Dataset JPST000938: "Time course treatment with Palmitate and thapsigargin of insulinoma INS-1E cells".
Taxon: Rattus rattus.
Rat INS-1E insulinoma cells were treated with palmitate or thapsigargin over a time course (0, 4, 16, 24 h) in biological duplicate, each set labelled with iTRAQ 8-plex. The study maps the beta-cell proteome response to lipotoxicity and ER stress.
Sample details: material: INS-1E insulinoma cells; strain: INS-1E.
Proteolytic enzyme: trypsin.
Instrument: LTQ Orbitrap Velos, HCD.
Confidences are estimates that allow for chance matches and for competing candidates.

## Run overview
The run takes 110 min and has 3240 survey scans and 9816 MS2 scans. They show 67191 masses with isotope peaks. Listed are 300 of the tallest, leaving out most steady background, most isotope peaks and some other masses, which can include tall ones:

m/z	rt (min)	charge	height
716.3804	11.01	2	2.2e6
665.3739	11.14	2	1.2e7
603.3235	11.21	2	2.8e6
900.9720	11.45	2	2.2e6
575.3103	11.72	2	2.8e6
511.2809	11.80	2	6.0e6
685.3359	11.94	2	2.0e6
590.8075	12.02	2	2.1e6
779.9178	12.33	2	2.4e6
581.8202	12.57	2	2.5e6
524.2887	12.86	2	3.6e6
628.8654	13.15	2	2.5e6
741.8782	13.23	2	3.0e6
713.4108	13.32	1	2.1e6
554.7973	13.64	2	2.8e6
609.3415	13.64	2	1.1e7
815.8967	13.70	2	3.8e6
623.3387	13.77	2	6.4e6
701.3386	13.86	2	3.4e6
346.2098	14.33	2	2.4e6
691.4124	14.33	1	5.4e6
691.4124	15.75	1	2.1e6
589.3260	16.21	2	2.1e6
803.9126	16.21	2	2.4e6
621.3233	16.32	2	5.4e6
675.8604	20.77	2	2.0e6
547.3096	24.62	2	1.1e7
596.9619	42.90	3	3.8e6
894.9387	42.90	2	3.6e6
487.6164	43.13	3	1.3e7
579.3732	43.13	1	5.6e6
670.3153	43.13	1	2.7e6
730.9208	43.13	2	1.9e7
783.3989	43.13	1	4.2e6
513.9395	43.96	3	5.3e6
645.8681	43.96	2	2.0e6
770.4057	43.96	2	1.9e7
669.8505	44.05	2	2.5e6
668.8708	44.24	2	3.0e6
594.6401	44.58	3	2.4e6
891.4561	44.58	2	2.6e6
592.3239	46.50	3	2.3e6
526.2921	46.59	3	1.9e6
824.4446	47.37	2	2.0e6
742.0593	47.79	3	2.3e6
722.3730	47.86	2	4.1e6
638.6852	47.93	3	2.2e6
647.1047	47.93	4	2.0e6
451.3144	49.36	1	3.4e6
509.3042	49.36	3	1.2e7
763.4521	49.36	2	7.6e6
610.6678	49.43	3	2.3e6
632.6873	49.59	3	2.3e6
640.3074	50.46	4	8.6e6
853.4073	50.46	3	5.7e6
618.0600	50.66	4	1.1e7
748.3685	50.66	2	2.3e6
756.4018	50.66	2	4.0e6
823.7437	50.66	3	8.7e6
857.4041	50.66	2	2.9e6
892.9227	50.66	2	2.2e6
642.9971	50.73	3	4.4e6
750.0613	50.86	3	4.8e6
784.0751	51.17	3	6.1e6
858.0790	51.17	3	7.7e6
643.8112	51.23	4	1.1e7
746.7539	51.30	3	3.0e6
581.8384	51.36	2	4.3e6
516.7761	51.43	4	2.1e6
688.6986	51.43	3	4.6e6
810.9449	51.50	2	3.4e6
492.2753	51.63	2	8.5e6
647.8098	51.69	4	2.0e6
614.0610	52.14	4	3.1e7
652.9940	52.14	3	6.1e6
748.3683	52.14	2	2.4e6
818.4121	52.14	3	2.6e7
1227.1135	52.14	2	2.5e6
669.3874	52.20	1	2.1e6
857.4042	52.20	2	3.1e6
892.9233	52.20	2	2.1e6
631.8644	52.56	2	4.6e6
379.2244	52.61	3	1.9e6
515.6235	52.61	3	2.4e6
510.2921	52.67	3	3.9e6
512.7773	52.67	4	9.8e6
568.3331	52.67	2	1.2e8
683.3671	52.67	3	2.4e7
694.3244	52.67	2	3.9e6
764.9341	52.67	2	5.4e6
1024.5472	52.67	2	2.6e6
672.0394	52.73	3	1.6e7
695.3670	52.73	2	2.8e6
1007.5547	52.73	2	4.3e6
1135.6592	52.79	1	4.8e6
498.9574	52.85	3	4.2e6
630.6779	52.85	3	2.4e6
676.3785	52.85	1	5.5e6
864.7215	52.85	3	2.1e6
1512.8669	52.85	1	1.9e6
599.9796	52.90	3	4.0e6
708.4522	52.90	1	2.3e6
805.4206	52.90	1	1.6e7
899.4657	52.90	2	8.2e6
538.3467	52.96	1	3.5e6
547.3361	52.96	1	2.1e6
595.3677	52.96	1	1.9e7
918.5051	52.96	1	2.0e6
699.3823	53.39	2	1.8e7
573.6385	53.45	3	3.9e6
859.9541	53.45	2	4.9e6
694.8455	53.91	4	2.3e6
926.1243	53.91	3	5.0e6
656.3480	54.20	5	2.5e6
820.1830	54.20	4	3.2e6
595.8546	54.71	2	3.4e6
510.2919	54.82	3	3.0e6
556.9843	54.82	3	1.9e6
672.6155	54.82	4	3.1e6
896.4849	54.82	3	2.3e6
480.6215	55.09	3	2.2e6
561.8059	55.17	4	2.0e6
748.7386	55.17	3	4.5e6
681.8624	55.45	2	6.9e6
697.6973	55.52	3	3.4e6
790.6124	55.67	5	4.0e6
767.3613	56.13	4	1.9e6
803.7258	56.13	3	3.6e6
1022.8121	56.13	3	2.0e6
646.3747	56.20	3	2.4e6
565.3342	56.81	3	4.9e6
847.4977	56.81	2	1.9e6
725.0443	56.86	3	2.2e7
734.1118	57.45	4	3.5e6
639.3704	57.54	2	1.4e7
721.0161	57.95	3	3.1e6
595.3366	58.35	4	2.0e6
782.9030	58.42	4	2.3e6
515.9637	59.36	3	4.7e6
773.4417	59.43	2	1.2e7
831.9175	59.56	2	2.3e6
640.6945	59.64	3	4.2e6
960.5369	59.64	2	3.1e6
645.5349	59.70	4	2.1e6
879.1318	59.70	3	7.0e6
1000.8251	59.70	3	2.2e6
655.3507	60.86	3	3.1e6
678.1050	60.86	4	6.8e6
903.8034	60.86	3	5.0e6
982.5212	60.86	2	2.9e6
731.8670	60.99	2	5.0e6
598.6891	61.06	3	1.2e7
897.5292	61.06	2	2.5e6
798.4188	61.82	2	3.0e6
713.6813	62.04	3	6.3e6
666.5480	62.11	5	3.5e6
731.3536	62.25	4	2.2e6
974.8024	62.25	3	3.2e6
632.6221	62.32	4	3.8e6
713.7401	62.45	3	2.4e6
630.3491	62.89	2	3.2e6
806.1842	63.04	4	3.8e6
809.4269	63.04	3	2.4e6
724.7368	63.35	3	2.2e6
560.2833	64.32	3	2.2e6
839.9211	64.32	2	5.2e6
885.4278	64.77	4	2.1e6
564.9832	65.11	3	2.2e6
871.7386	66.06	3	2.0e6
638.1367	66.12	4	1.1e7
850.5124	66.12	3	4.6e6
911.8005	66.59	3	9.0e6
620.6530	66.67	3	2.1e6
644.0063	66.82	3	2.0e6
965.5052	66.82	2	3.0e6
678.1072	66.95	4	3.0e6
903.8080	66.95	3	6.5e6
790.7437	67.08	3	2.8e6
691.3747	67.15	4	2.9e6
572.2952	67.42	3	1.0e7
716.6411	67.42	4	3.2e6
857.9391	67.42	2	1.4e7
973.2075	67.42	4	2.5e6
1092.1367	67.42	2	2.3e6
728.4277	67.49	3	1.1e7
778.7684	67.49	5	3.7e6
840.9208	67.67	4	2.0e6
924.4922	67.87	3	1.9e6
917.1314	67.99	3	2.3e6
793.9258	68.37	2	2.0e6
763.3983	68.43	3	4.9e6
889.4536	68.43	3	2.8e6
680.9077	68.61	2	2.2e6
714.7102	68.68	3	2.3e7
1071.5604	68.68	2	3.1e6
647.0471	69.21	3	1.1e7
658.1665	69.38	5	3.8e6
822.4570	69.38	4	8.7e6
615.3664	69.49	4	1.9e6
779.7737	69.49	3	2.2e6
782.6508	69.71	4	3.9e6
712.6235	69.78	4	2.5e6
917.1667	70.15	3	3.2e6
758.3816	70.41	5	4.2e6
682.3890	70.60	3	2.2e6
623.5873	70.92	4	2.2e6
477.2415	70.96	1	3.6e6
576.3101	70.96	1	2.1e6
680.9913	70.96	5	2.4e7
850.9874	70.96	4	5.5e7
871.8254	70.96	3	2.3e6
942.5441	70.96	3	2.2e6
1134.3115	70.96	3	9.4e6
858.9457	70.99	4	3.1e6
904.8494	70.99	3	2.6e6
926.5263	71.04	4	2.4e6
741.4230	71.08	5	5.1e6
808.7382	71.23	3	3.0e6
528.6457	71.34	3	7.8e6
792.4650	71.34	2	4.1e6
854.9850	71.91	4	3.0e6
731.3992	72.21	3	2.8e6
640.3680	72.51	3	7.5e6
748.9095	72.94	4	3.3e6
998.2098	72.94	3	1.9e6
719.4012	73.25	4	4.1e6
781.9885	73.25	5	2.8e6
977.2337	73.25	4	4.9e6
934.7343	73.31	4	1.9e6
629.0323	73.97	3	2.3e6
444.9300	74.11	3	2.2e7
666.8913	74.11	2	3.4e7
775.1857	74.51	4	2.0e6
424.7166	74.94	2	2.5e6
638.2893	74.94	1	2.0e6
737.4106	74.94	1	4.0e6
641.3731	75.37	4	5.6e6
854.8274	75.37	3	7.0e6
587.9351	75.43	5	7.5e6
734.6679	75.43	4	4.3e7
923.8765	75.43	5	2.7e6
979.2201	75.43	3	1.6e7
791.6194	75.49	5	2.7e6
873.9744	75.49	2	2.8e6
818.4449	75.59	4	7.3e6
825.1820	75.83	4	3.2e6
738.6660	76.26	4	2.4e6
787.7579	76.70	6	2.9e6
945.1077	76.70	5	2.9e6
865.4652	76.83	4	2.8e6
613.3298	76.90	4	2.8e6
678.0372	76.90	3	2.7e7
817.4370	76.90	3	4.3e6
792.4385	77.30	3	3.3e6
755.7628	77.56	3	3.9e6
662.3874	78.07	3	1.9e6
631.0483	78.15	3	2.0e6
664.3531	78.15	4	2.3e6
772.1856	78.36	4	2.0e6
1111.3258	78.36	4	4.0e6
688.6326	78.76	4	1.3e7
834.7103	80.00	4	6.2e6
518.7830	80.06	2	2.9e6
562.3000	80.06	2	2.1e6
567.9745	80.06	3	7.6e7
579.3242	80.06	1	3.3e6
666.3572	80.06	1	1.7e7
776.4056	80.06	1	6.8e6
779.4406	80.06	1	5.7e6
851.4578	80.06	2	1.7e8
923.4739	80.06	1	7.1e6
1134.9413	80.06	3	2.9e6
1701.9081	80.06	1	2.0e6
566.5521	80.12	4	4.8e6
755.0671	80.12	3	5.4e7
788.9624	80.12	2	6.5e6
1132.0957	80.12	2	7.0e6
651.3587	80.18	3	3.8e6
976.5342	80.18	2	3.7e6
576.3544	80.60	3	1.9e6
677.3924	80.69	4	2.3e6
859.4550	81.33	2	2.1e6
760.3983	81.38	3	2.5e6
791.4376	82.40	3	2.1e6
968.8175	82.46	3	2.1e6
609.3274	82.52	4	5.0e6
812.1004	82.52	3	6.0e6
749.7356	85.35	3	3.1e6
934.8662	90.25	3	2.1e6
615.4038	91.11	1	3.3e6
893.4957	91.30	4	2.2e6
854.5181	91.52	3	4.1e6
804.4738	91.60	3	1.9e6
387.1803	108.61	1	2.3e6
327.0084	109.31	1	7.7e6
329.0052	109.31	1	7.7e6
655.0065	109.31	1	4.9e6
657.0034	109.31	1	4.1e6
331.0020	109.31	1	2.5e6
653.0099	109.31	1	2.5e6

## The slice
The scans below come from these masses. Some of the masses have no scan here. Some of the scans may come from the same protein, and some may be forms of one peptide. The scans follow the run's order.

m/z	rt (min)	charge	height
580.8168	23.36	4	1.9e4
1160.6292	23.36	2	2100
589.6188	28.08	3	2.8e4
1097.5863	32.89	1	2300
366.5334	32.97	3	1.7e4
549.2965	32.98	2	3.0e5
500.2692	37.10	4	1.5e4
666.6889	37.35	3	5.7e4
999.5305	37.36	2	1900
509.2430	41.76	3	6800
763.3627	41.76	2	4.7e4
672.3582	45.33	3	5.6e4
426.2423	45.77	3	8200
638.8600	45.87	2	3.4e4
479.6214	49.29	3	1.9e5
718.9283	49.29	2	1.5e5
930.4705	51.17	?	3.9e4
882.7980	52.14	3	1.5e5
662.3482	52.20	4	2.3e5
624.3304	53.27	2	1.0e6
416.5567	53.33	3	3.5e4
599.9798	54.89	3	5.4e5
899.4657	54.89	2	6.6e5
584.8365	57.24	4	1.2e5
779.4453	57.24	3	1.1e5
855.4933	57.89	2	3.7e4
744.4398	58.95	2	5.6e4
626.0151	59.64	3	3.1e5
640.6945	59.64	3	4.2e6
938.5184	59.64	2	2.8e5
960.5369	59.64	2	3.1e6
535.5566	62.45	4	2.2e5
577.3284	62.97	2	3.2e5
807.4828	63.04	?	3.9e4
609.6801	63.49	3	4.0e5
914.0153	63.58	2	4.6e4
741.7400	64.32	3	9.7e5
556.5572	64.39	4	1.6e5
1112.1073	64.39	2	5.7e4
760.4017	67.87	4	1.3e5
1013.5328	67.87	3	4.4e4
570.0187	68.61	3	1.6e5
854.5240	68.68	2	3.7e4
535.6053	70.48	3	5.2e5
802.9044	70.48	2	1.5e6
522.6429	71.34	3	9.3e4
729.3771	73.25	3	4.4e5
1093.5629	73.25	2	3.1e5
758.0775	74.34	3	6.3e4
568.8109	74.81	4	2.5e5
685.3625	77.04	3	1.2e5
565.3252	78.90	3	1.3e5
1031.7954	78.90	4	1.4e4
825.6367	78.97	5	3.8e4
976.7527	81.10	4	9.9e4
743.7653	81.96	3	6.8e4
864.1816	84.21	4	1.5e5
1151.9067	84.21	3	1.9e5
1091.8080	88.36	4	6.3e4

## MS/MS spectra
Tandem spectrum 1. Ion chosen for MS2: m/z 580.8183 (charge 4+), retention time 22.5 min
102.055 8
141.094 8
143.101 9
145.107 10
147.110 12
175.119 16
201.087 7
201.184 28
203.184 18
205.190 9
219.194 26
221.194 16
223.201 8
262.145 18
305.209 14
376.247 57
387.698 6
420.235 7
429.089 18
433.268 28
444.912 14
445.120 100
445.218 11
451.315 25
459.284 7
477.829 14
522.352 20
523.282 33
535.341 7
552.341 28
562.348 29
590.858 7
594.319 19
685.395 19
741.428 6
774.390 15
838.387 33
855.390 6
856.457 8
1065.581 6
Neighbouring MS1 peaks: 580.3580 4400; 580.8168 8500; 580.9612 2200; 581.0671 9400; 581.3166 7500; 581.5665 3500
Top candidate: (itraq8)-AM(ox)AEDLGDQDK(itraq8)AK(itraq8) 99%
Fragment matches: 102.055 [imm E], 305.209 [cleaved tag], 376.247 [b1], 451.315 [y1], 459.284 [b2-CH4SO], 477.829 [y3^2+], 522.352 [y2], 523.282 [b2], 535.341 [y4^2+], 590.858 [y5-NH3^2+], 594.319 [b3], 685.395 [y7^2+], 774.390 [b5-CH4SO], 838.387 [b5]

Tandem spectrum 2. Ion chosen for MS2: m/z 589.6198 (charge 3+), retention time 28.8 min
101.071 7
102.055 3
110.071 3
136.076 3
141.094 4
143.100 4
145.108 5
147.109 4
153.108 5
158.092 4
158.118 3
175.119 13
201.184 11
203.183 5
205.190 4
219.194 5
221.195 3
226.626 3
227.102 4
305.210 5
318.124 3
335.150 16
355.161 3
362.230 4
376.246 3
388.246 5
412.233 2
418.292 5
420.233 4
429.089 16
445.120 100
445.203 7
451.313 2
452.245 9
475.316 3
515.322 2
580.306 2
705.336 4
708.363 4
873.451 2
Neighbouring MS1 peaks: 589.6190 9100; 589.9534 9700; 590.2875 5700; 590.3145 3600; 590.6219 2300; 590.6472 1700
Top candidate: (itraq8)-M(ox)QQPEQALADC(cam)R 99%
Fragment matches: 101.071 [imm Q], 102.055 [imm E], 158.092 [y1-NH3], 175.119 [y1], 305.210 [cleaved tag], 318.124 [y2-NH3], 335.150 [y2], 452.245 [b1], 580.306 [b2], 705.336 [y6], 708.363 [b3]

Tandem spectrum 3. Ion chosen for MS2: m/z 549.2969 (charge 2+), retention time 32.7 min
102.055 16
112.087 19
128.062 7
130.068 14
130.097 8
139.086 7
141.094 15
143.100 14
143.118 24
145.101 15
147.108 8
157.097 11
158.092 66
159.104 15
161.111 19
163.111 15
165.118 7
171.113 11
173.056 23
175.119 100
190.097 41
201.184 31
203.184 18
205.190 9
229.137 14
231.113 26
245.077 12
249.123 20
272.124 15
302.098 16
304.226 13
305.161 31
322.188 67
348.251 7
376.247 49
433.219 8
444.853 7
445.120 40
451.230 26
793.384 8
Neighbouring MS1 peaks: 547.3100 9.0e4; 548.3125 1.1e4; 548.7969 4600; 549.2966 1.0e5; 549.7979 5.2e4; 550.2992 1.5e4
Top candidate: (itraq8)-AVGDEFR 99%
Fragment matches: 102.055 [imm E], 112.087 [imm R-NH3], 157.097 [int(VG)], 158.092 [y1-NH3], 173.056 [int(GD)], 175.119 [y1], 245.077 [int(DE)], 272.124 [int(VGD)], 302.098 [int(GDE)], 305.161 [y2-NH3], 322.188 [y2], 348.251 [a1], 376.247 [b1], 433.219 [y3-H2O], 451.230 [y3]

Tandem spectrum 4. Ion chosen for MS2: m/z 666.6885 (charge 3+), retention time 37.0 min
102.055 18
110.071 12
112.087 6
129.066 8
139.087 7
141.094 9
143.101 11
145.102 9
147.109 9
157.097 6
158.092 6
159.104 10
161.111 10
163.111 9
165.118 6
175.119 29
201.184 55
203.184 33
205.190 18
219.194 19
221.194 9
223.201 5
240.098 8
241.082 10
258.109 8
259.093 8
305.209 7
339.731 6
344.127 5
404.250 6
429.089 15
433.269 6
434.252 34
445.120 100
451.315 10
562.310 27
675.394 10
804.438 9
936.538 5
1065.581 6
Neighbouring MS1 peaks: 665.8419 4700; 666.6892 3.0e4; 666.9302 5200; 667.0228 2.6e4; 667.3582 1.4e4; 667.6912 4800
Top candidate: (itraq8)-EQLEEEEEAK(itraq8)R 99%
Fragment matches: 102.055 [imm E], 112.087 [imm R-NH3], 158.092 [y1-NH3], 175.119 [y1], 305.209 [cleaved tag], 339.731 [y3^2+], 404.250 [y4^2+], 434.252 [b1], 562.310 [b2], 675.394 [b3], 804.438 [b4], 936.538 [y5], 1065.581 [y6]

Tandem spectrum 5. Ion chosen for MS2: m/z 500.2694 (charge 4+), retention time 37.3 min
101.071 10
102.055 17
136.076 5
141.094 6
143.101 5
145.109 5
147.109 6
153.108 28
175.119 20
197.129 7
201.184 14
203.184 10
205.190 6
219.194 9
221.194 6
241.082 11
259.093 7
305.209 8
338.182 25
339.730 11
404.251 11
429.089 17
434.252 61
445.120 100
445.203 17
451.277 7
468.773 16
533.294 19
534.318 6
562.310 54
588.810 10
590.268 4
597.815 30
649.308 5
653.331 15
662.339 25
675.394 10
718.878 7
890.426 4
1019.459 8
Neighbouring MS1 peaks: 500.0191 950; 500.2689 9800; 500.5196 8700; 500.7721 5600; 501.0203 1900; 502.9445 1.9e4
Same neutral mass as scan 4, in a different charge state and at about the same time. The peaks in common include scan 4's b1, b2, b3, y1, y3^2+ and y4^2+.
Top candidate: (itraq8)-EQLEEEEEAK(itraq8)R 99%
Fragment matches: 101.071 [imm Q], 102.055 [imm E], 175.119 [y1], 241.082 [int(EE-H2O)], 259.093 [int(EE)], 305.209 [cleaved tag], 339.730 [y3^2+], 404.251 [y4^2+], 434.252 [b1], 468.773 [y5^2+], 533.294 [y6^2+], 534.318 [a2], 562.310 [b2], 588.810 [y7-H2O^2+], 597.815 [y7^2+], 653.331 [y8-H2O^2+], 662.339 [y8^2+], 675.394 [b3], 718.878 [y9^2+]

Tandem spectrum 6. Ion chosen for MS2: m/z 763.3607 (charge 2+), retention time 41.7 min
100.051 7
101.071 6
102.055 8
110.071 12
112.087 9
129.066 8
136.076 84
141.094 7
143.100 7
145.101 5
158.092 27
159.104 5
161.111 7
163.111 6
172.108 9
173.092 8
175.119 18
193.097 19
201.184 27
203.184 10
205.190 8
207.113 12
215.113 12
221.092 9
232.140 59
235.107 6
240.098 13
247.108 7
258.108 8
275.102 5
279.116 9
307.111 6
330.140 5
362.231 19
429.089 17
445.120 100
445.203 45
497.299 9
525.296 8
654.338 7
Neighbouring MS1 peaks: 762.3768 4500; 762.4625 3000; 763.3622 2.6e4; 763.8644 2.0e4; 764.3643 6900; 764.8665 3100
Top candidate: (itraq8)-GYEQYAYDGR 99%
Fragment matches: 101.071 [imm Q], 102.055 [imm E], 112.087 [imm R-NH3], 136.076 [imm Y], 158.092 [y1-NH3], 175.119 [y1], 215.113 [y2-NH3], 232.140 [y2], 330.140 [y3-NH3], 362.231 [b1], 497.299 [a2], 525.296 [b2], 654.338 [b3]

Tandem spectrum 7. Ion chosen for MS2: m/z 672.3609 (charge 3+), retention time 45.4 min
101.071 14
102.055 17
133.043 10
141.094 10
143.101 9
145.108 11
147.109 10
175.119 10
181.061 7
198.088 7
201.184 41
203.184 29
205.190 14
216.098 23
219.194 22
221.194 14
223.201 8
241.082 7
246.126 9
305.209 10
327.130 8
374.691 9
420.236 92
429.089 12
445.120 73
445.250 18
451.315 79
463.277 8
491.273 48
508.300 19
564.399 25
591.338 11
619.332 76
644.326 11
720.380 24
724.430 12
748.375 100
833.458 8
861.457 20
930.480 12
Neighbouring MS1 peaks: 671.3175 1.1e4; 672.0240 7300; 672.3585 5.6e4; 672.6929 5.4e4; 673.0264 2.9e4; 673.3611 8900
Top candidate: (itraq8)-DAQELSQNTC(cam)IK(itraq8) 99%
Fragment matches: 101.071 [imm Q], 102.055 [imm E], 133.043 [imm C(cam)], 198.088 [int(SQ-H2O)], 216.098 [int(SQ)], 305.209 [cleaved tag], 420.236 [b1], 451.315 [y1], 463.277 [a2], 491.273 [b2], 564.399 [y2], 591.338 [a3], 619.332 [b3], 720.380 [a4], 724.430 [y3], 748.375 [b4], 833.458 [a5], 861.457 [b5], 930.480 [b6-H2O]

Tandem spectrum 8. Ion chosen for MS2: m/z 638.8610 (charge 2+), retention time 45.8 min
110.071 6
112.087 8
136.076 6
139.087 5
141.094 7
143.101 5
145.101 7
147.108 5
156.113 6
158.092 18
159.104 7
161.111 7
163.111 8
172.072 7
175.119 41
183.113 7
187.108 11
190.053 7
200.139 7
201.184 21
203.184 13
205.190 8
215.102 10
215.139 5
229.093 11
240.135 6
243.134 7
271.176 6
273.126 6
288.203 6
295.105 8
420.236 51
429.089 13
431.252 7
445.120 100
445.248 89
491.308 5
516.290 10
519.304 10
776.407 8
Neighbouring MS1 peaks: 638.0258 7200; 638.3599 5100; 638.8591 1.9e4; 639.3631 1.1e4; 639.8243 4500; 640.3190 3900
Top candidate: (itraq8)-DVLEGGNLR 99%
Fragment matches: 112.087 [imm R-NH3], 158.092 [y1-NH3], 175.119 [y1], 229.093 [int(GGN)], 271.176 [y2-NH3], 288.203 [y2], 420.236 [b1], 491.308 [a2], 516.290 [y5], 519.304 [b2]

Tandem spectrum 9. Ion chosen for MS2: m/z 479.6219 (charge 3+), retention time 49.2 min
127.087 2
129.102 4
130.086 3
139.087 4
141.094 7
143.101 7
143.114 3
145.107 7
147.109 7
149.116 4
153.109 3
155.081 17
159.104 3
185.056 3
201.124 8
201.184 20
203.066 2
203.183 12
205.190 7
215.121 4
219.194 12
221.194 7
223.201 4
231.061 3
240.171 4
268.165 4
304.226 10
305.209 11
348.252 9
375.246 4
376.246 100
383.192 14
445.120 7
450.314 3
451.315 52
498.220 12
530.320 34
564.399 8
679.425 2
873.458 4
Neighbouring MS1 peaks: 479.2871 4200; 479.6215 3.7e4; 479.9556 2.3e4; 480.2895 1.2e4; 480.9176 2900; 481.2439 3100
Top candidate: (itraq8)-APGIDDIK(itraq8) 99%
Fragment matches: 127.087 [int(PG-CO)], 155.081 [int(PG)], 203.066 [int(DD-CO)], 231.061 [int(DD)], 268.165 [int(PGI)], 305.209 [cleaved tag], 348.252 [a1], 376.246 [b1], 383.192 [int(PGID)], 451.315 [y1], 498.220 [int(PGIDD)], 530.320 [b3], 564.399 [y2], 679.425 [y3], 873.458 [b6]

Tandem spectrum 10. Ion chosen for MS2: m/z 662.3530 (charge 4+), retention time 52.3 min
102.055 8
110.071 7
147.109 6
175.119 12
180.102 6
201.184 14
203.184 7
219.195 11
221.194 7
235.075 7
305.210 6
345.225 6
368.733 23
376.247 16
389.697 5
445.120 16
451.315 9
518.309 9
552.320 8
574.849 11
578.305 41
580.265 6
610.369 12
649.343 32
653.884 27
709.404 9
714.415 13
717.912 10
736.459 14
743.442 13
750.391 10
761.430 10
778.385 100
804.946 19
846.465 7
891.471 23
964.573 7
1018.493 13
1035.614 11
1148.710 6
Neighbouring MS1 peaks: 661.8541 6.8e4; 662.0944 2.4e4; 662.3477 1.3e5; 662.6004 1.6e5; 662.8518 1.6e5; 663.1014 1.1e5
Top candidate: (itraq8)-ASDAEIM(ox)SSQSALALDERK(itraq8) 99%
Fragment matches: 102.055 [imm E], 235.075 [int(M(ox)S)], 305.210 [cleaved tag], 368.733 [y3^2+], 376.247 [b1], 451.315 [y1], 518.309 [y6^2+], 574.849 [y7^2+], 578.305 [b3], 610.369 [y8^2+], 649.343 [b4], 653.884 [y9^2+], 709.404 [y10-NH3^2+], 717.912 [y10^2+], 736.459 [y3], 750.391 [a5], 761.430 [y11^2+], 778.385 [b5], 804.946 [y12^2+], 891.471 [b6], 964.573 [y5], 1035.614 [y6]

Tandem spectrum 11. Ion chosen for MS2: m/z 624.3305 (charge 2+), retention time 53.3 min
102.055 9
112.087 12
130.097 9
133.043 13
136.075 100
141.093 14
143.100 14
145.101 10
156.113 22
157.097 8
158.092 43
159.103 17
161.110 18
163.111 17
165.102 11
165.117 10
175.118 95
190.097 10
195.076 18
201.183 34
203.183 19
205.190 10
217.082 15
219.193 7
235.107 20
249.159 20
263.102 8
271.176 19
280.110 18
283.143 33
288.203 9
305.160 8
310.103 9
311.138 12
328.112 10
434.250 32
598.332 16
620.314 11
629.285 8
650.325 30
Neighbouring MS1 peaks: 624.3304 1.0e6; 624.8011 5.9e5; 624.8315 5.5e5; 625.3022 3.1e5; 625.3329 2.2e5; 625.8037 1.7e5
Top candidate: (itraq8)-ETDFYLR 99%
Fragment matches: 102.055 [imm E], 112.087 [imm R-NH3], 136.075 [imm Y], 158.092 [y1-NH3], 175.118 [y1], 217.082 [int(TD)], 235.107 [int(DF-CO)], 263.102 [int(DF)], 271.176 [y2-NH3], 283.143 [int(FY-CO)], 288.203 [y2], 311.138 [int(FY)], 434.250 [b1], 598.332 [y4], 650.325 [b3]

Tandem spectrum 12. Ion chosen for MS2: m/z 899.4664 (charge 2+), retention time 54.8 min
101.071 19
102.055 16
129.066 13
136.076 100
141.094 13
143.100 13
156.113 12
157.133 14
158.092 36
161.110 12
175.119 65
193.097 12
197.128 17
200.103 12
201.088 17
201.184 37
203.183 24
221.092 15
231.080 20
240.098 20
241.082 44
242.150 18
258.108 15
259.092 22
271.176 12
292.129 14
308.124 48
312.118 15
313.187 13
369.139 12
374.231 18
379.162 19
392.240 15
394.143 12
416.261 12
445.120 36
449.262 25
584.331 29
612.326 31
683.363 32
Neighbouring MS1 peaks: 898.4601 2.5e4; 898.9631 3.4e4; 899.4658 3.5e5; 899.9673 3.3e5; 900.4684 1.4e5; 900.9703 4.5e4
Top candidate: (itraq8)-SGYAIQAEEEQLR 99%
Fragment matches: 101.071 [imm Q], 102.055 [imm E], 136.076 [imm Y], 158.092 [y1-NH3], 175.119 [y1], 271.176 [y2-NH3], 292.129 [int(GYA)], 313.187 [int(AIQ)], 392.240 [b1], 416.261 [y3], 449.262 [b2], 584.331 [a3], 612.326 [b3], 683.363 [b4]

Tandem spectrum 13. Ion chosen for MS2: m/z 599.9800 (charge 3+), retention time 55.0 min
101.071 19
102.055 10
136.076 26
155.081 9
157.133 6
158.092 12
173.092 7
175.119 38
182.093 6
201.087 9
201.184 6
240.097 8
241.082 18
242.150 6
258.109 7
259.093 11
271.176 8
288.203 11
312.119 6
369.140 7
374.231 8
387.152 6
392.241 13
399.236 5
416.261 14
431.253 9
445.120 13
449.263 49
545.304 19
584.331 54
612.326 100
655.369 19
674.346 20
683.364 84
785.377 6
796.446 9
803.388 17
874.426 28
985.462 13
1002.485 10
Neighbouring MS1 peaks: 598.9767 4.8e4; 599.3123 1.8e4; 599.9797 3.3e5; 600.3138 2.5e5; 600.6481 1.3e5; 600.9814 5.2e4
The same neutral mass as scan 12, at another charge and at about the same time. Recurring here: scan 12's b1, b2, b3, b4, y1 and y3.
Top candidate: (itraq8)-SGYAIQAEEEQLR 99%
Fragment matches: 101.071 [imm Q], 102.055 [imm E], 136.076 [imm Y], 158.092 [y1-NH3], 173.092 [int(AE-CO)], 175.119 [y1], 201.087 [int(AE)], 240.097 [int(EQ-H2O)], 241.082 [int(EE-H2O)], 242.150 [int(IQ)], 258.109 [int(EQ)], 259.093 [int(EE)], 271.176 [y2-NH3], 288.203 [y2], 369.140 [int(EEQ-H2O)], 387.152 [int(EEQ)], 392.241 [b1], 399.236 [y3-NH3], 416.261 [y3], 431.253 [b2-H2O], 449.263 [b2], 545.304 [y4], 584.331 [a3], 612.326 [b3], 655.369 [a4], 674.346 [y5], 683.364 [b4], 785.377 [y6-H2O], 796.446 [b5], 803.388 [y6], 874.426 [y7], 985.462 [y8-NH3], 1002.485 [y8]

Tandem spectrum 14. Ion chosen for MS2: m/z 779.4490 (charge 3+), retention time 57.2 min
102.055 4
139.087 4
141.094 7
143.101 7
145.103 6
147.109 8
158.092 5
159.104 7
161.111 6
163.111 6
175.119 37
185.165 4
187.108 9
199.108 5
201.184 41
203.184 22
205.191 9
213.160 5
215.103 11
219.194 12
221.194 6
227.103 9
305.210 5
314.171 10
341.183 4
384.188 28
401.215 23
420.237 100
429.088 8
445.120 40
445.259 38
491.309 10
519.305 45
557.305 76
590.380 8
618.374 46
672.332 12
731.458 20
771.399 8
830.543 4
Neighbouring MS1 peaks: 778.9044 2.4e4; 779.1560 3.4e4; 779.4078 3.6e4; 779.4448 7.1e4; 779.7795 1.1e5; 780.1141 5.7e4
Top candidate: (itraq8)-DVVIVESSK(itraq8)VDGVPER 99%
Fragment matches: 102.055 [imm E], 158.092 [y1-NH3], 175.119 [y1], 185.165 [int(VI-CO)], 187.108 [int(VD-CO)], 199.108 [int(PE-CO)], 213.160 [int(VI)], 215.103 [int(VD)], 227.103 [int(PE)], 305.210 [cleaved tag], 384.188 [y3-NH3], 401.215 [y3], 420.237 [b1], 491.309 [a2], 519.305 [b2], 557.305 [y5], 590.380 [a3], 618.374 [b3], 672.332 [y6], 731.458 [b4], 771.399 [y7], 830.543 [b5]

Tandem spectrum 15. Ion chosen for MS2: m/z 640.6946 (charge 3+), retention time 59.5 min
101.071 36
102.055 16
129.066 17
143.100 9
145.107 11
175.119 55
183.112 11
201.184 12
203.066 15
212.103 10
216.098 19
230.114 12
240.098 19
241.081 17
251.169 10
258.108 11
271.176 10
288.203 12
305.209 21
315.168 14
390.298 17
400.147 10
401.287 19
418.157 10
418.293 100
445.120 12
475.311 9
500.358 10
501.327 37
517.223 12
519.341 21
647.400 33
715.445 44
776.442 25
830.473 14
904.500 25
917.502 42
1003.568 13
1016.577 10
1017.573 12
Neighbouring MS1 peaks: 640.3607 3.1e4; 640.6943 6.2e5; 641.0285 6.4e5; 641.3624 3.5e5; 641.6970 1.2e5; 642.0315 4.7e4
Top candidate: (itraq8)-LTQEQVSDSQVLIR 99%
Fragment matches: 101.071 [imm Q], 102.055 [imm E], 175.119 [y1], 203.066 [int(SD)], 212.103 [int(TQ-H2O)], 216.098 [int(SQ)], 230.114 [int(TQ)], 240.098 [int(QE-H2O)], 258.108 [int(QE)], 271.176 [y2-NH3], 288.203 [y2], 305.209 [cleaved tag], 315.168 [int(QVS)], 390.298 [a1], 401.287 [y3], 418.157 [int(SDSQ)], 418.293 [b1], 500.358 [y4], 501.327 [b2-H2O], 519.341 [b2], 647.400 [b3], 715.445 [y6], 776.442 [b4], 830.473 [y7], 904.500 [b5], 917.502 [y8], 1003.568 [b6], 1016.577 [y9], 1017.573 [y9 M+1]

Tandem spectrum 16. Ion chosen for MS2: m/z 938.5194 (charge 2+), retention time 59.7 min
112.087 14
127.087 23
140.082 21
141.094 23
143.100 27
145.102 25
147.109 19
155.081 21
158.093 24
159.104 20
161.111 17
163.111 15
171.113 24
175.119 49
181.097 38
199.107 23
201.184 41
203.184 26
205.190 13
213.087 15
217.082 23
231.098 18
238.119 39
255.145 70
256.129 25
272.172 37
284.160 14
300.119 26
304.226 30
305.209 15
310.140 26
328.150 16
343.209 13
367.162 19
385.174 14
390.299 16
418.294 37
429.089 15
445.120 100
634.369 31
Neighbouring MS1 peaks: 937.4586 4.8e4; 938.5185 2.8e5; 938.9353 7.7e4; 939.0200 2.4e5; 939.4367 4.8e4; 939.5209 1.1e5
Top candidate: (itraq8)-ITDTIGPTETSIAPR 90%
Fragment matches: 112.087 [imm R-NH3], 158.093 [y1-NH3], 175.119 [y1], 238.119 [int(GPT-H2O)], 255.145 [y2-NH3], 256.129 [int(GPT)], 272.172 [y2], 305.209 [cleaved tag], 310.140 [int(PTE-H2O)], 328.150 [int(PTE)], 343.209 [y3], 385.174 [int(GPTE)], 390.299 [a1], 418.294 [b1], 634.369 [b3]

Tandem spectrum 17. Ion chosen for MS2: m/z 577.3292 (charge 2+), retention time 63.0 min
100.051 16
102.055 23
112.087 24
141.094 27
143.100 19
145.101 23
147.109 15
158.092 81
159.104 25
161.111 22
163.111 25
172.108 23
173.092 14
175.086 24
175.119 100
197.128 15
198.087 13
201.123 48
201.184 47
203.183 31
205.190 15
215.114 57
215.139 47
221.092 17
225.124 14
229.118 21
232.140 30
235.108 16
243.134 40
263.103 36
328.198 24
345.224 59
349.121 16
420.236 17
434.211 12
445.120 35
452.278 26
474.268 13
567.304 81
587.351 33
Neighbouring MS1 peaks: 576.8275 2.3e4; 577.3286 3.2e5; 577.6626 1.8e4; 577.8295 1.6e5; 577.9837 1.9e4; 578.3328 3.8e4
Top candidate: (itraq8)-FDIEIGR 65% or (itraq8)-FDIELGR 30%
Leucine and isoleucine cannot be told apart here.
Fragment matches, taking the likeliest candidate: 102.055 [imm E], 112.087 [imm R-NH3], 158.092 [y1-NH3], 175.119 [y1], 201.123 [int(DI-CO)], 215.114 [y2-NH3], 215.139 [int(IE-CO)], 225.124 [int(IE-H2O)], 229.118 [int(DI)], 232.140 [y2], 243.134 [int(IE)], 328.198 [y3-NH3], 345.224 [y3], 452.278 [b1], 474.268 [y4], 567.304 [b2], 587.351 [y5]

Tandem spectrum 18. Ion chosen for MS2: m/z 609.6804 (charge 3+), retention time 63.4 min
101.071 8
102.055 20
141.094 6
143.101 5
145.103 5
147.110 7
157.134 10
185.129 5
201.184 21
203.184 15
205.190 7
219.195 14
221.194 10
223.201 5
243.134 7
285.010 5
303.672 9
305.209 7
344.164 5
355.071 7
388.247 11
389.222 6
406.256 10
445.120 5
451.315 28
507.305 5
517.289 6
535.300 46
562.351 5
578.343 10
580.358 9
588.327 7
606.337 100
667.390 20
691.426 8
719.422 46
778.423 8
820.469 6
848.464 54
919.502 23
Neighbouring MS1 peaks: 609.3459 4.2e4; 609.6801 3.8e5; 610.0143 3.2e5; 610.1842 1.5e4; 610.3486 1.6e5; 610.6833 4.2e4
Top candidate: (itraq8)-TEALEALQSEK(itraq8) 99%
Fragment matches: 101.071 [imm Q], 102.055 [imm E], 157.134 [int(AL-CO)], 185.129 [int(AL)], 243.134 [int(LE)], 305.209 [cleaved tag], 389.222 [y4-H2O^2+], 406.256 [b1], 451.315 [y1], 507.305 [a2], 517.289 [b2-H2O], 535.300 [b2], 562.351 [y2-H2O], 578.343 [a3], 580.358 [y2], 588.327 [b3-H2O], 606.337 [b3], 667.390 [y3], 691.426 [a4], 719.422 [b4], 778.423 [y4-NH3], 820.469 [a5], 848.464 [b5], 919.502 [b6]

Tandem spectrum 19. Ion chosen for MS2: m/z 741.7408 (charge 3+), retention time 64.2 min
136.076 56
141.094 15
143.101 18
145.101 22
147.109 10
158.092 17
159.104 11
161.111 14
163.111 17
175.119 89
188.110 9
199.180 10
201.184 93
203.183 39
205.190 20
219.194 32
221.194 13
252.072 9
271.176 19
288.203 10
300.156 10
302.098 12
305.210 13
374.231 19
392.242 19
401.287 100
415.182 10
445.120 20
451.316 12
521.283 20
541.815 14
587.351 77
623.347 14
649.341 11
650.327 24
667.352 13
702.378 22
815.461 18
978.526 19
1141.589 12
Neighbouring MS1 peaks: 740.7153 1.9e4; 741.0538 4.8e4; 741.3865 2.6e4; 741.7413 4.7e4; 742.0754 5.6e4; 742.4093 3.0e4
Top candidate: (itraq8)-SEEK(itraq8)YYIDADLLR 99%
Fragment matches: 136.076 [imm Y], 158.092 [y1-NH3], 175.119 [y1], 271.176 [y2-NH3], 288.203 [y2], 300.156 [int(IDA)], 302.098 [int(DAD)], 305.210 [cleaved tag], 392.242 [b1], 401.287 [y3], 415.182 [int(IDAD)], 521.283 [b2], 541.815 [b4^2+], 587.351 [y5], 623.347 [b5^2+], 650.327 [b3], 702.378 [y6], 815.461 [y7], 978.526 [y8], 1141.589 [y9]

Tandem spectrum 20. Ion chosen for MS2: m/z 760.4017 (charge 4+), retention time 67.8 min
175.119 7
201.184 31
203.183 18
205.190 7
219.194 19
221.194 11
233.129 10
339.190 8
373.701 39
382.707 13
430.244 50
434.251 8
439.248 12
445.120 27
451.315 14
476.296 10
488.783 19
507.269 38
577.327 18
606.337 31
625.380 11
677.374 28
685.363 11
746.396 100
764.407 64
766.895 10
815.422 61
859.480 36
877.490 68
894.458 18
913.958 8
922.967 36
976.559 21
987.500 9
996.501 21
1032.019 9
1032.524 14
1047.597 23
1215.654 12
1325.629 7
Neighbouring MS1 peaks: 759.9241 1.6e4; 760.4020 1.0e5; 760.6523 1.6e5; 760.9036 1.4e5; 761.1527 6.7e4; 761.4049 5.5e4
Top candidate: (itraq8)-SDVASLVAFGGTPYTDSDRAVSSK(itraq8) 99%
Fragment matches: 451.315 [y1], 476.296 [y6^2+], 507.269 [b2], 577.327 [y8^2+], 606.337 [b3], 625.380 [y3], 677.374 [b4], 685.363 [y10^2+], 746.396 [b5-H2O], 764.407 [b5], 766.895 [y11^2+], 815.422 [y12^2+], 859.480 [b6-H2O], 877.490 [b6], 894.458 [y14^2+], 913.958 [y15-H2O^2+], 922.967 [y15^2+], 976.559 [b7], 987.500 [y16-H2O^2+], 996.501 [y16^2+], 1032.019 [y17^2+], 1032.524 [y17^2+ M+1], 1047.597 [b8]

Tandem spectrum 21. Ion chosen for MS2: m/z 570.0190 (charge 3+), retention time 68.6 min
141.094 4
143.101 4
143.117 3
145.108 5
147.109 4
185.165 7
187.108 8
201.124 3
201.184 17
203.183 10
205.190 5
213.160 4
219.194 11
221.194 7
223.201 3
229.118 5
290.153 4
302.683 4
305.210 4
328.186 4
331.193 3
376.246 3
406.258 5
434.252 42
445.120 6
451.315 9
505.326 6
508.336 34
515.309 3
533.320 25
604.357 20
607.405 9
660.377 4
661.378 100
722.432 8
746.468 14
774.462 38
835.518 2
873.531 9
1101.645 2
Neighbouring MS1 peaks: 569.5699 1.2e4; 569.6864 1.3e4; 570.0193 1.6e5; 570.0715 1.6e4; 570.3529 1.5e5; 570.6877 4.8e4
Top candidate: (itraq8)-EVAGIVLDVGK(itraq8) 99%
Fragment matches: 185.165 [int(IV-CO)], 201.124 [int(LD-CO)], 213.160 [int(IV)], 229.118 [int(LD)], 305.210 [cleaved tag], 328.186 [int(VLD)], 406.258 [a1], 434.252 [b1], 451.315 [y1], 505.326 [a2], 508.336 [y2], 515.309 [b2-H2O], 533.320 [b2], 604.357 [b3], 607.405 [y3], 661.378 [b4], 722.432 [y4], 746.468 [a5], 774.462 [b5], 835.518 [y5], 873.531 [b6], 1101.645 [b8]

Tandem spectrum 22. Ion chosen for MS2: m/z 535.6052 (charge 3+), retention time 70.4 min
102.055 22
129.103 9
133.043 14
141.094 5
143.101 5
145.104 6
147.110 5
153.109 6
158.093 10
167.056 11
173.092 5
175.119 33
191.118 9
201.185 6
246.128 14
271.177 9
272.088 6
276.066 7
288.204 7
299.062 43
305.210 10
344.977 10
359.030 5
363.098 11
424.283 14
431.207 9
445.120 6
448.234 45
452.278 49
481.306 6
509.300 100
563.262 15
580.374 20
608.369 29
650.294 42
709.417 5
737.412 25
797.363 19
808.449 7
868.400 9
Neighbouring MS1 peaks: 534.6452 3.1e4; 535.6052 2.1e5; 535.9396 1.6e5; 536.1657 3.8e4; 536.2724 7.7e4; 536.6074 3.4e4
Top candidate: (itraq8)-FGVEAFSDC(cam)LR 99%
Fragment matches: 102.055 [imm E], 133.043 [imm C(cam)], 158.093 [y1-NH3], 175.119 [y1], 271.177 [y2-NH3], 276.066 [int(DC(cam))], 288.204 [y2], 305.210 [cleaved tag], 363.098 [int(SDC(cam))], 424.283 [a1], 431.207 [y3-NH3], 448.234 [y3], 452.278 [b1], 481.306 [a2], 509.300 [b2], 563.262 [y4], 580.374 [a3], 608.369 [b3], 650.294 [y5], 709.417 [a4], 737.412 [b4], 797.363 [y6], 808.449 [b5], 868.400 [y7]

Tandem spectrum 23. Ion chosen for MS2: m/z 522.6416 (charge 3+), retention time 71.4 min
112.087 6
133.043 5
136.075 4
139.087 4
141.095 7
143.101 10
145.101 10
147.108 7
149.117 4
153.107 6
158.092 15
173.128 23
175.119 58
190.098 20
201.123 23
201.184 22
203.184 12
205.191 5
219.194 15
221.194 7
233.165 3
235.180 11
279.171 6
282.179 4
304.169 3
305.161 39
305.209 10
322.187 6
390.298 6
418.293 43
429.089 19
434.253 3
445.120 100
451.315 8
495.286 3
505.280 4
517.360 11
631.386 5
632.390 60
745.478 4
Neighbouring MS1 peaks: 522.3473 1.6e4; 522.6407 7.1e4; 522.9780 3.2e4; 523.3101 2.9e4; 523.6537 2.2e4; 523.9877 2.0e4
Top candidate: unidentified

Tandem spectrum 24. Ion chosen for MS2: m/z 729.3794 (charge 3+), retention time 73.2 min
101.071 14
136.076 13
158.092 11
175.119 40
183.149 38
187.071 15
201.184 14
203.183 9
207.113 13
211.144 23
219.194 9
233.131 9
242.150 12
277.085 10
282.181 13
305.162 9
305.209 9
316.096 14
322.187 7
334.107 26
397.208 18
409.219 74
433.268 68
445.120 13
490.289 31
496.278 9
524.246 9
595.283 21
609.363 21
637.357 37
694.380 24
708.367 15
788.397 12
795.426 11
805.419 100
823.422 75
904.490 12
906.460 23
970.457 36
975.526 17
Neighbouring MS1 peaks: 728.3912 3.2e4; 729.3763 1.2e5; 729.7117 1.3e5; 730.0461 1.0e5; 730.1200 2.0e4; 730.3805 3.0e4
Top candidate: (itraq8)-QGFGEM(ox)LQAVPLADSFR 99%
Fragment matches: 101.071 [imm Q], 158.092 [y1-NH3], 175.119 [y1], 183.149 [int(PL-CO)], 187.071 [int(GE)], 211.144 [int(PL)], 242.150 [int(LQ)], 277.085 [int(EM(ox))], 282.181 [int(PLA)], 305.162 [y2-NH3], 305.209 [cleaved tag], 316.096 [int(GEM(ox)-H2O)], 322.187 [y2], 334.107 [int(GEM(ox))], 397.208 [int(PLAD)], 409.219 [y3], 433.268 [b1], 490.289 [b2], 524.246 [y4], 595.283 [y5], 609.363 [a3], 637.357 [b3], 694.380 [b4], 708.367 [y6], 788.397 [y7-NH3], 795.426 [a5], 805.419 [y7], 823.422 [b5], 904.490 [y8], 906.460 [b6-CH4SO], 970.457 [b6], 975.526 [y9]

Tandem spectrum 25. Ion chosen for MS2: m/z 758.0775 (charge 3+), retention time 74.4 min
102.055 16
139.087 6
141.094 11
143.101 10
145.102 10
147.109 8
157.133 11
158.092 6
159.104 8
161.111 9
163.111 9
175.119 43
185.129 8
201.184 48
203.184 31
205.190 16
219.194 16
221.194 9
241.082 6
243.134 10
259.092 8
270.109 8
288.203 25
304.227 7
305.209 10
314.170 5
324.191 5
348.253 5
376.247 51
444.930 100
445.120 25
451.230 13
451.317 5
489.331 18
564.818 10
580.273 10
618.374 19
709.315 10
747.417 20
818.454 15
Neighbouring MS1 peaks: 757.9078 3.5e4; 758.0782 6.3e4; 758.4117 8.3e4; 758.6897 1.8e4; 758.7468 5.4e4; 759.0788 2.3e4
Top candidate: (itraq8)-ALEEALEAK(itraq8)EEFER 99%
Fragment matches: 102.055 [imm E], 158.092 [y1-NH3], 175.119 [y1], 305.209 [cleaved tag], 314.170 [int(EAL)], 348.253 [a1], 376.247 [b1], 451.230 [y3], 489.331 [b2], 580.273 [y4], 618.374 [b3], 709.315 [y5], 747.417 [b4], 818.454 [b5]

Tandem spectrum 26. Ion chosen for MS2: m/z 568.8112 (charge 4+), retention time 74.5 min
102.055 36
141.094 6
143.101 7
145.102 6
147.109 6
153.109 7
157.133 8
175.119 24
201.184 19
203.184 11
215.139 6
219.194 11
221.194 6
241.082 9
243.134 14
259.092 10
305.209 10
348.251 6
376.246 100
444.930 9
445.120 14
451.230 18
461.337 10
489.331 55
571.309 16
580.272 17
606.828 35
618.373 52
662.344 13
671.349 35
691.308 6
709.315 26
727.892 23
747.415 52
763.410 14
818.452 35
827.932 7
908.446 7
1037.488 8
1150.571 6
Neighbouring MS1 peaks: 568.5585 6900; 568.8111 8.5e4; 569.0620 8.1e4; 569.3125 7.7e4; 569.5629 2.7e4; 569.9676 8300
The same neutral mass as scan 25, in a different charge state and at about the same time. The peaks in common include that scan's b2, b3, b4, b5, y1, y3, y4 and y5.
Top candidate: (itraq8)-ALEEALEAK(itraq8)EEFER 99%
Fragment matches: 102.055 [imm E], 175.119 [y1], 215.139 [int(LE-CO)], 241.082 [int(EE-H2O)], 243.134 [int(LE)], 259.092 [int(EE)], 305.209 [cleaved tag], 348.251 [a1], 376.246 [b1], 451.230 [y3], 461.337 [a2], 489.331 [b2], 571.309 [y6^2+], 580.272 [y4], 606.828 [y7^2+], 618.373 [b3], 662.344 [y8-H2O^2+], 671.349 [y8^2+], 691.308 [y5-H2O], 709.315 [y5], 727.892 [y9^2+], 747.415 [b4], 763.410 [y10^2+], 818.452 [b5], 827.932 [y11^2+]

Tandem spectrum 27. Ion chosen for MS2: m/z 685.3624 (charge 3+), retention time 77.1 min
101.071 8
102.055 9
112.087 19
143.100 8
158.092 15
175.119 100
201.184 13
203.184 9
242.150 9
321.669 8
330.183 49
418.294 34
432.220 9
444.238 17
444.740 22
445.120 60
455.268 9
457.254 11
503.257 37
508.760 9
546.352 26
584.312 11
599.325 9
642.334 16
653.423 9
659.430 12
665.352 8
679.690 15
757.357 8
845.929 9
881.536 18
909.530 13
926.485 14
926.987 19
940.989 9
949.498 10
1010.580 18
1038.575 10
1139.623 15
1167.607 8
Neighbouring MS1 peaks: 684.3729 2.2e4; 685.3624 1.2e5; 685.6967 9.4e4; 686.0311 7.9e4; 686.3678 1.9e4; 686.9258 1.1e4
Top candidate: not identified

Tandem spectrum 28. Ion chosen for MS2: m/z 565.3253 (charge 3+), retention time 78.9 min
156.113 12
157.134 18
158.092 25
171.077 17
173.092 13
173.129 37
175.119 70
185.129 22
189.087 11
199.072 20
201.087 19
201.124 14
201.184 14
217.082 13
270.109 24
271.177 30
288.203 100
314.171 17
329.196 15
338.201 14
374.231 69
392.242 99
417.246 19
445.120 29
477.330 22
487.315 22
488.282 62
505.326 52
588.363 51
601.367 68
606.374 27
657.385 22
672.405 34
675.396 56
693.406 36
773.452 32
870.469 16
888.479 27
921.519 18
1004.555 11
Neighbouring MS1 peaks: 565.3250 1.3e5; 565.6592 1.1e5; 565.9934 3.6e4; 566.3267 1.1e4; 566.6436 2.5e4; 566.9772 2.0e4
Top candidate: (itraq8)-SLTSLDTALAELR 99%
Fragment matches: 157.134 [int(AL-CO)], 158.092 [y1-NH3], 171.077 [int(TS-H2O)], 173.092 [int(TA)], 173.129 [int(SL-CO)], 175.119 [y1], 185.129 [int(AL)], 189.087 [int(TS)], 199.072 [int(DT-H2O)], 201.087 [int(AE)], 201.124 [int(SL)], 217.082 [int(DT)], 271.177 [y2-NH3], 288.203 [y2], 314.171 [int(LAE)], 392.242 [b1], 417.246 [y3], 477.330 [a2], 487.315 [b2-H2O], 488.282 [y4], 505.326 [b2], 588.363 [b3-H2O], 601.367 [y5], 606.374 [b3], 672.405 [y6], 675.396 [b4-H2O], 693.406 [b4], 773.452 [y7], 870.469 [y8-H2O], 888.479 [y8], 921.519 [b6], 1004.555 [b7-H2O]

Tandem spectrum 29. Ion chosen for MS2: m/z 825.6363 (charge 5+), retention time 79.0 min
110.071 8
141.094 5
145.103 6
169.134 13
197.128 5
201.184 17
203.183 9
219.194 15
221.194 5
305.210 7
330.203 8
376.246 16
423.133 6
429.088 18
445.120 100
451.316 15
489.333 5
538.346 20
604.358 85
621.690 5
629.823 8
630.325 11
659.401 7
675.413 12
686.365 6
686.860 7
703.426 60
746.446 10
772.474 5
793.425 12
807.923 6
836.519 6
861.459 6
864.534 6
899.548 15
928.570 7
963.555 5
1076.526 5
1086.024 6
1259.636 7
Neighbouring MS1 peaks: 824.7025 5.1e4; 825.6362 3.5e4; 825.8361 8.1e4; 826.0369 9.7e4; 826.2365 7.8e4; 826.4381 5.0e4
Top candidate: (itraq8)-ALDVPVPEK(itraq8)IGVFC(cam)DFDGGQLSFYDAHSK(itraq8) 90%
Fragment matches: 110.071 [imm H], 169.134 [int(VP-CO)], 197.128 [int(VP)], 305.210 [cleaved tag], 376.246 [b1], 423.133 [int(FC(cam)D)], 451.316 [y1], 489.333 [b2], 538.346 [y2], 604.358 [b3], 629.823 [y8^2+], 630.325 [y8^2+ M+1], 659.401 [int(PEK(itraq8))], 675.413 [y3], 686.365 [y9^2+], 686.860 [y9^2+ M+1], 703.426 [b4], 746.446 [y4], 861.459 [y5], 864.534 [b11^2+], 899.548 [b6], 928.570 [int(PEK(itraq8)IGV)]

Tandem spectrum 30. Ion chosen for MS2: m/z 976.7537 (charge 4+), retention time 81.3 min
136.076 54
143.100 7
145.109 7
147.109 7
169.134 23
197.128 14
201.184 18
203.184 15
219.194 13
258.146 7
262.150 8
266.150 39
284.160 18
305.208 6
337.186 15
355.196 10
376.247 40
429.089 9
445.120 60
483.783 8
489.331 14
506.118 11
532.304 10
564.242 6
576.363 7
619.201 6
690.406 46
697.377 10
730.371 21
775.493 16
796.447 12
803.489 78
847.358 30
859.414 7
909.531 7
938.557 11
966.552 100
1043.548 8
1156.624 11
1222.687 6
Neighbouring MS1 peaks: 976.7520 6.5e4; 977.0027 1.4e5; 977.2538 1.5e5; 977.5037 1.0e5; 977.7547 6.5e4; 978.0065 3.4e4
Top candidate: (itraq8)-ALSGGLYPVSAVLC(cam)DDDIM(ox)LTIK(itraq8)PGEHGSTY 75% or (itraq8)-ALSGGLYP(ox)VSAVLC(cam)DDDIMLTIK(itraq8)PGEHGSTY 10% or (itraq8)-ALSGGLYPVSAVLC(cam)DDDIMLTIK(itraq8)P(ox)GEHGSTY 5%
Positional isomers that this scan does not fully resolve.
Fragment matches, taking the likeliest candidate: 136.076 [imm Y], 169.134 [int(PV-CO)], 197.128 [int(PV)], 258.146 [int(LSG)], 266.150 [int(PVS-H2O)], 284.160 [int(PVS)], 305.208 [cleaved tag], 355.196 [int(PVSA)], 376.247 [b1], 489.331 [b2], 506.118 [int(C(cam)DDD)], 564.242 [y5], 576.363 [b3], 690.406 [b5], 775.493 [a6], 803.489 [b6], 847.358 [y8], 938.557 [a7], 966.552 [b7]

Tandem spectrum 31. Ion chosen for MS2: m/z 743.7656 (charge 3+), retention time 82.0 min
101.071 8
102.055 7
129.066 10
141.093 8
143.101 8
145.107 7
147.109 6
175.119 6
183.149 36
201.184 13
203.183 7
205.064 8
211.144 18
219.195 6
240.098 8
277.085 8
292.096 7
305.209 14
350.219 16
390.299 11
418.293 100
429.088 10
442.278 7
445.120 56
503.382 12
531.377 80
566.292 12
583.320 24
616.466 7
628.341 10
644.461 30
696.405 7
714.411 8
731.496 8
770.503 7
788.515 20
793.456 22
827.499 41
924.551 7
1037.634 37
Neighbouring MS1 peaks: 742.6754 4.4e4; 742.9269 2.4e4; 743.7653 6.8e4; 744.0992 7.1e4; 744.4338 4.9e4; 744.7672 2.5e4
Top candidate: (itraq8)-LLISGM(ox)EQPLPLRTDLI 90%
Fragment matches: 101.071 [imm Q], 102.055 [imm E], 183.149 [int(PL-CO)], 205.064 [int(GM(ox))], 211.144 [int(PL)], 277.085 [int(M(ox)E)], 292.096 [int(SGM(ox))], 305.209 [cleaved tag], 390.299 [a1], 418.293 [b1], 503.382 [a2], 531.377 [b2], 583.320 [int(PLRTD)], 616.466 [a3], 644.461 [b3], 696.405 [int(PLRTDL)], 731.496 [b4], 770.503 [b5-H2O], 788.515 [b5], 827.499 [y7], 1037.634 [y9]

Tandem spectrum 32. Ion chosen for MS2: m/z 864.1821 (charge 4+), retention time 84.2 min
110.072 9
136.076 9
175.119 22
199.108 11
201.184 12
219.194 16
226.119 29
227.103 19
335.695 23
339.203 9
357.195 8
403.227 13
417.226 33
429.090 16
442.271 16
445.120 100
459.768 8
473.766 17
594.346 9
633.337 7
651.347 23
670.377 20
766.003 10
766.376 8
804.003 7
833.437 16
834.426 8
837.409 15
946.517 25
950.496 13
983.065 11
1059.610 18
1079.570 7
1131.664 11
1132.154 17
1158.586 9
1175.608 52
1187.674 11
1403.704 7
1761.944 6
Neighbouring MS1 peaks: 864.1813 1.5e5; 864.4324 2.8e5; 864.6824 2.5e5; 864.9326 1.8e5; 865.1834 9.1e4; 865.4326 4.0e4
Top candidate: (itraq8)-HLDYLIQC(cam)TNEM(ox)NVNIPQLADSLFER 99%
Fragment matches: 110.072 [imm H], 136.076 [imm Y], 175.119 [y1], 226.119 [y3^2+], 335.695 [b3^2+], 339.203 [int(IPQ)], 417.226 [b4^2+], 442.271 [b1], 473.766 [b5^2+], 594.346 [b7^2+], 633.337 [y5-H2O], 651.347 [y5], 670.377 [b3], 766.376 [y6], 833.437 [b4], 837.409 [y7], 946.517 [b5], 950.496 [y8], 1059.610 [b6], 1158.586 [y10-NH3], 1175.608 [y10], 1187.674 [b7]

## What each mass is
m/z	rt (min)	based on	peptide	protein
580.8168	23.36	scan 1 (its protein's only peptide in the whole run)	(itraq8)-AM(ox)AEDLGDQDK(itraq8)AK(itraq8)	Rtf1 (rests on one peptide)
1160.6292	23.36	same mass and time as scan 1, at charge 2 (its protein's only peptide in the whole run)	(itraq8)-AM(ox)AEDLGDQDK(itraq8)AK(itraq8)	Rtf1 (rests on one peptide)
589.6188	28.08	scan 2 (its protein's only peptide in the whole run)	(itraq8)-M(ox)QQPEQALADC(cam)R	Stub1 (rests on one peptide)
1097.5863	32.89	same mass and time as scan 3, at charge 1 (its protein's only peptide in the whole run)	(itraq8)-AVGDEFR	Pofut2 (rests on one peptide)
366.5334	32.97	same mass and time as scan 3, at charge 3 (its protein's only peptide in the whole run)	(itraq8)-AVGDEFR	Pofut2 (rests on one peptide)
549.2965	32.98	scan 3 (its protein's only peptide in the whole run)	(itraq8)-AVGDEFR	Pofut2 (rests on one peptide)
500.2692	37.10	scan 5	(itraq8)-EQLEEEEEAK(itraq8)R	a variant or close relative of Myh9
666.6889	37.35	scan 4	(itraq8)-EQLEEEEEAK(itraq8)R	a variant or close relative of Myh9
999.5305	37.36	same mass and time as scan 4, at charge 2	(itraq8)-EQLEEEEEAK(itraq8)R	a variant or close relative of Myh9
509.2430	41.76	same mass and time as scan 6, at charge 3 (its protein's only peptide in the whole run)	(itraq8)-GYEQYAYDGR	Ig-like domain-containing protein (A0ABK0LAJ8) (rests on one peptide)
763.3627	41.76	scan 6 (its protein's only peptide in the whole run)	(itraq8)-GYEQYAYDGR	Ig-like domain-containing protein (A0ABK0LAJ8) (rests on one peptide)
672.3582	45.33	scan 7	(itraq8)-DAQELSQNTC(cam)IK(itraq8)	Ddx21
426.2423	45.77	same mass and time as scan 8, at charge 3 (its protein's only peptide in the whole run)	(itraq8)-DVLEGGNLR	Samd4b (rests on one peptide)
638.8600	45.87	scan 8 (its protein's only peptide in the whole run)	(itraq8)-DVLEGGNLR	Samd4b (rests on one peptide)
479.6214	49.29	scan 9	(itraq8)-APGIDDIK(itraq8)	Wnk1
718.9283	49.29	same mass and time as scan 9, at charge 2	(itraq8)-APGIDDIK(itraq8)	Wnk1
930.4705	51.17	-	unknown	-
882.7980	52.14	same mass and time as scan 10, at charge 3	(itraq8)-ASDAEIM(ox)SSQSALALDERK(itraq8)	Map1b
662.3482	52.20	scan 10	(itraq8)-ASDAEIM(ox)SSQSALALDERK(itraq8)	Map1b
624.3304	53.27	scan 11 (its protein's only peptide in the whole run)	(itraq8)-ETDFYLR	Abt1 (rests on one peptide)
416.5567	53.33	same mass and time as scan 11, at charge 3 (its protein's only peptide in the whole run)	(itraq8)-ETDFYLR	Abt1 (rests on one peptide)
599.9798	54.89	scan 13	(itraq8)-SGYAIQAEEEQLR	Nup54
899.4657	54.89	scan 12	(itraq8)-SGYAIQAEEEQLR	Nup54
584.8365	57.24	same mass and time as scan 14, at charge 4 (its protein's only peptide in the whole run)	(itraq8)-DVVIVESSK(itraq8)VDGVPER	Chaf1a (rests on one peptide)
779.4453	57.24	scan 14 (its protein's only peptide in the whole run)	(itraq8)-DVVIVESSK(itraq8)VDGVPER	Chaf1a (rests on one peptide)
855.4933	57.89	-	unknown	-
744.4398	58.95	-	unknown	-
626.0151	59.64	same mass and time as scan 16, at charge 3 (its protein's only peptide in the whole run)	(itraq8)-ITDTIGPTETSIAPR	Bmp2k (rests on one peptide)
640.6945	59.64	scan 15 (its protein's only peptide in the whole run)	(itraq8)-LTQEQVSDSQVLIR	Emc3 (rests on one peptide)
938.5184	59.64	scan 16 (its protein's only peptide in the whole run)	(itraq8)-ITDTIGPTETSIAPR	Bmp2k (rests on one peptide)
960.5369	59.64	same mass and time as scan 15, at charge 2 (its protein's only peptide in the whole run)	(itraq8)-LTQEQVSDSQVLIR	Emc3 (rests on one peptide)
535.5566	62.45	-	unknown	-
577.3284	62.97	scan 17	(itraq8)-FDIEIGR (I or L uncertain)	Wnk1 (or a close relative)
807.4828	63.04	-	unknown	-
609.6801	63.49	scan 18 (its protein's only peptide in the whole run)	(itraq8)-TEALEALQSEK(itraq8)	Golga5 (rests on one peptide)
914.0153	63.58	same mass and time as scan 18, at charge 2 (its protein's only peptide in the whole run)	(itraq8)-TEALEALQSEK(itraq8)	Golga5 (rests on one peptide)
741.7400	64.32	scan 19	(itraq8)-SEEK(itraq8)YYIDADLLR	Nup54
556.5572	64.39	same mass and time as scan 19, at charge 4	(itraq8)-SEEK(itraq8)YYIDADLLR	Nup54
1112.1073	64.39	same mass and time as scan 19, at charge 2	(itraq8)-SEEK(itraq8)YYIDADLLR	Nup54
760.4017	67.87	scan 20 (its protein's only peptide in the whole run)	(itraq8)-SDVASLVAFGGTPYTDSDRAVSSK(itraq8)	Klhl26 (rests on one peptide)
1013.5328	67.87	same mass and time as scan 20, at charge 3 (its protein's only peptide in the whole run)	(itraq8)-SDVASLVAFGGTPYTDSDRAVSSK(itraq8)	Klhl26 (rests on one peptide)
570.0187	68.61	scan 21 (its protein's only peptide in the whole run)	(itraq8)-EVAGIVLDVGK(itraq8)	Cryzl1 (rests on one peptide)
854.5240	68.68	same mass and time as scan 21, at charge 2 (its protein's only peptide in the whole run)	(itraq8)-EVAGIVLDVGK(itraq8)	Cryzl1 (rests on one peptide)
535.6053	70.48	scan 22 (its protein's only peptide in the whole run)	(itraq8)-FGVEAFSDC(cam)LR	Bdh1 (rests on one peptide)
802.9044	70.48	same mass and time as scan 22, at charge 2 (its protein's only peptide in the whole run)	(itraq8)-FGVEAFSDC(cam)LR	Bdh1 (rests on one peptide)
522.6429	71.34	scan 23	unknown	-
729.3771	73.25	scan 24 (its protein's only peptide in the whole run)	(itraq8)-QGFGEM(ox)LQAVPLADSFR	Apex1 (rests on one peptide)
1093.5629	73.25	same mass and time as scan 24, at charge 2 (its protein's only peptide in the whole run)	(itraq8)-QGFGEM(ox)LQAVPLADSFR	Apex1 (rests on one peptide)
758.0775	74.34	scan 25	(itraq8)-ALEEALEAK(itraq8)EEFER	Myh10
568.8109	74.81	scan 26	(itraq8)-ALEEALEAK(itraq8)EEFER	Myh10
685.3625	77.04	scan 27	unknown	-
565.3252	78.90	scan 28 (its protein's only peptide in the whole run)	(itraq8)-SLTSLDTALAELR	Sh3bp1 (rests on one peptide)
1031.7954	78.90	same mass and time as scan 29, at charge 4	(itraq8)-ALDVPVPEK(itraq8)IGVFC(cam)DFDGGQLSFYDAHSK(itraq8)	Fsd1l
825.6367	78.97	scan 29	(itraq8)-ALDVPVPEK(itraq8)IGVFC(cam)DFDGGQLSFYDAHSK(itraq8)	Fsd1l
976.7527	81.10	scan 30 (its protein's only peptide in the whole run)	(itraq8)-ALSGGLYPVSAVLC(cam)DDDIM(ox)LTIK(itraq8)PGEHGSTY (site uncertain)	Oat (rests on one peptide)
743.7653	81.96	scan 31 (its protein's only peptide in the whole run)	(itraq8)-LLISGM(ox)EQPLPLRTDLI	Sting1 (rests on one peptide)
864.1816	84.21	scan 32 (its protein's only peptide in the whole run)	(itraq8)-HLDYLIQC(cam)TNEM(ox)NVNIPQLADSLFER	Picalm (rests on one peptide)
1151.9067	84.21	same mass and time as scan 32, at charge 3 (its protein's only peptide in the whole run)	(itraq8)-HLDYLIQC(cam)TNEM(ox)NVNIPQLADSLFER	Picalm (rests on one peptide)
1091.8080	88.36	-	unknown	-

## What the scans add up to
- Scans 9 and 17: 2 peptides of Serine/threonine-protein kinase WNK1 (Wnk1, Q9JIH7, Rattus norvegicus). These scans cover residues 223-229 and 1389-1396 of its 2126 residues. 1 of the peptides could also come from a close relative.
- Scans 12, 13 and 19: 2 peptides of Nuclear pore complex protein Nup54 (Nup54, P70582, Rattus norvegicus). These scans cover residues 402-414 and 452-464 of its 510 residues.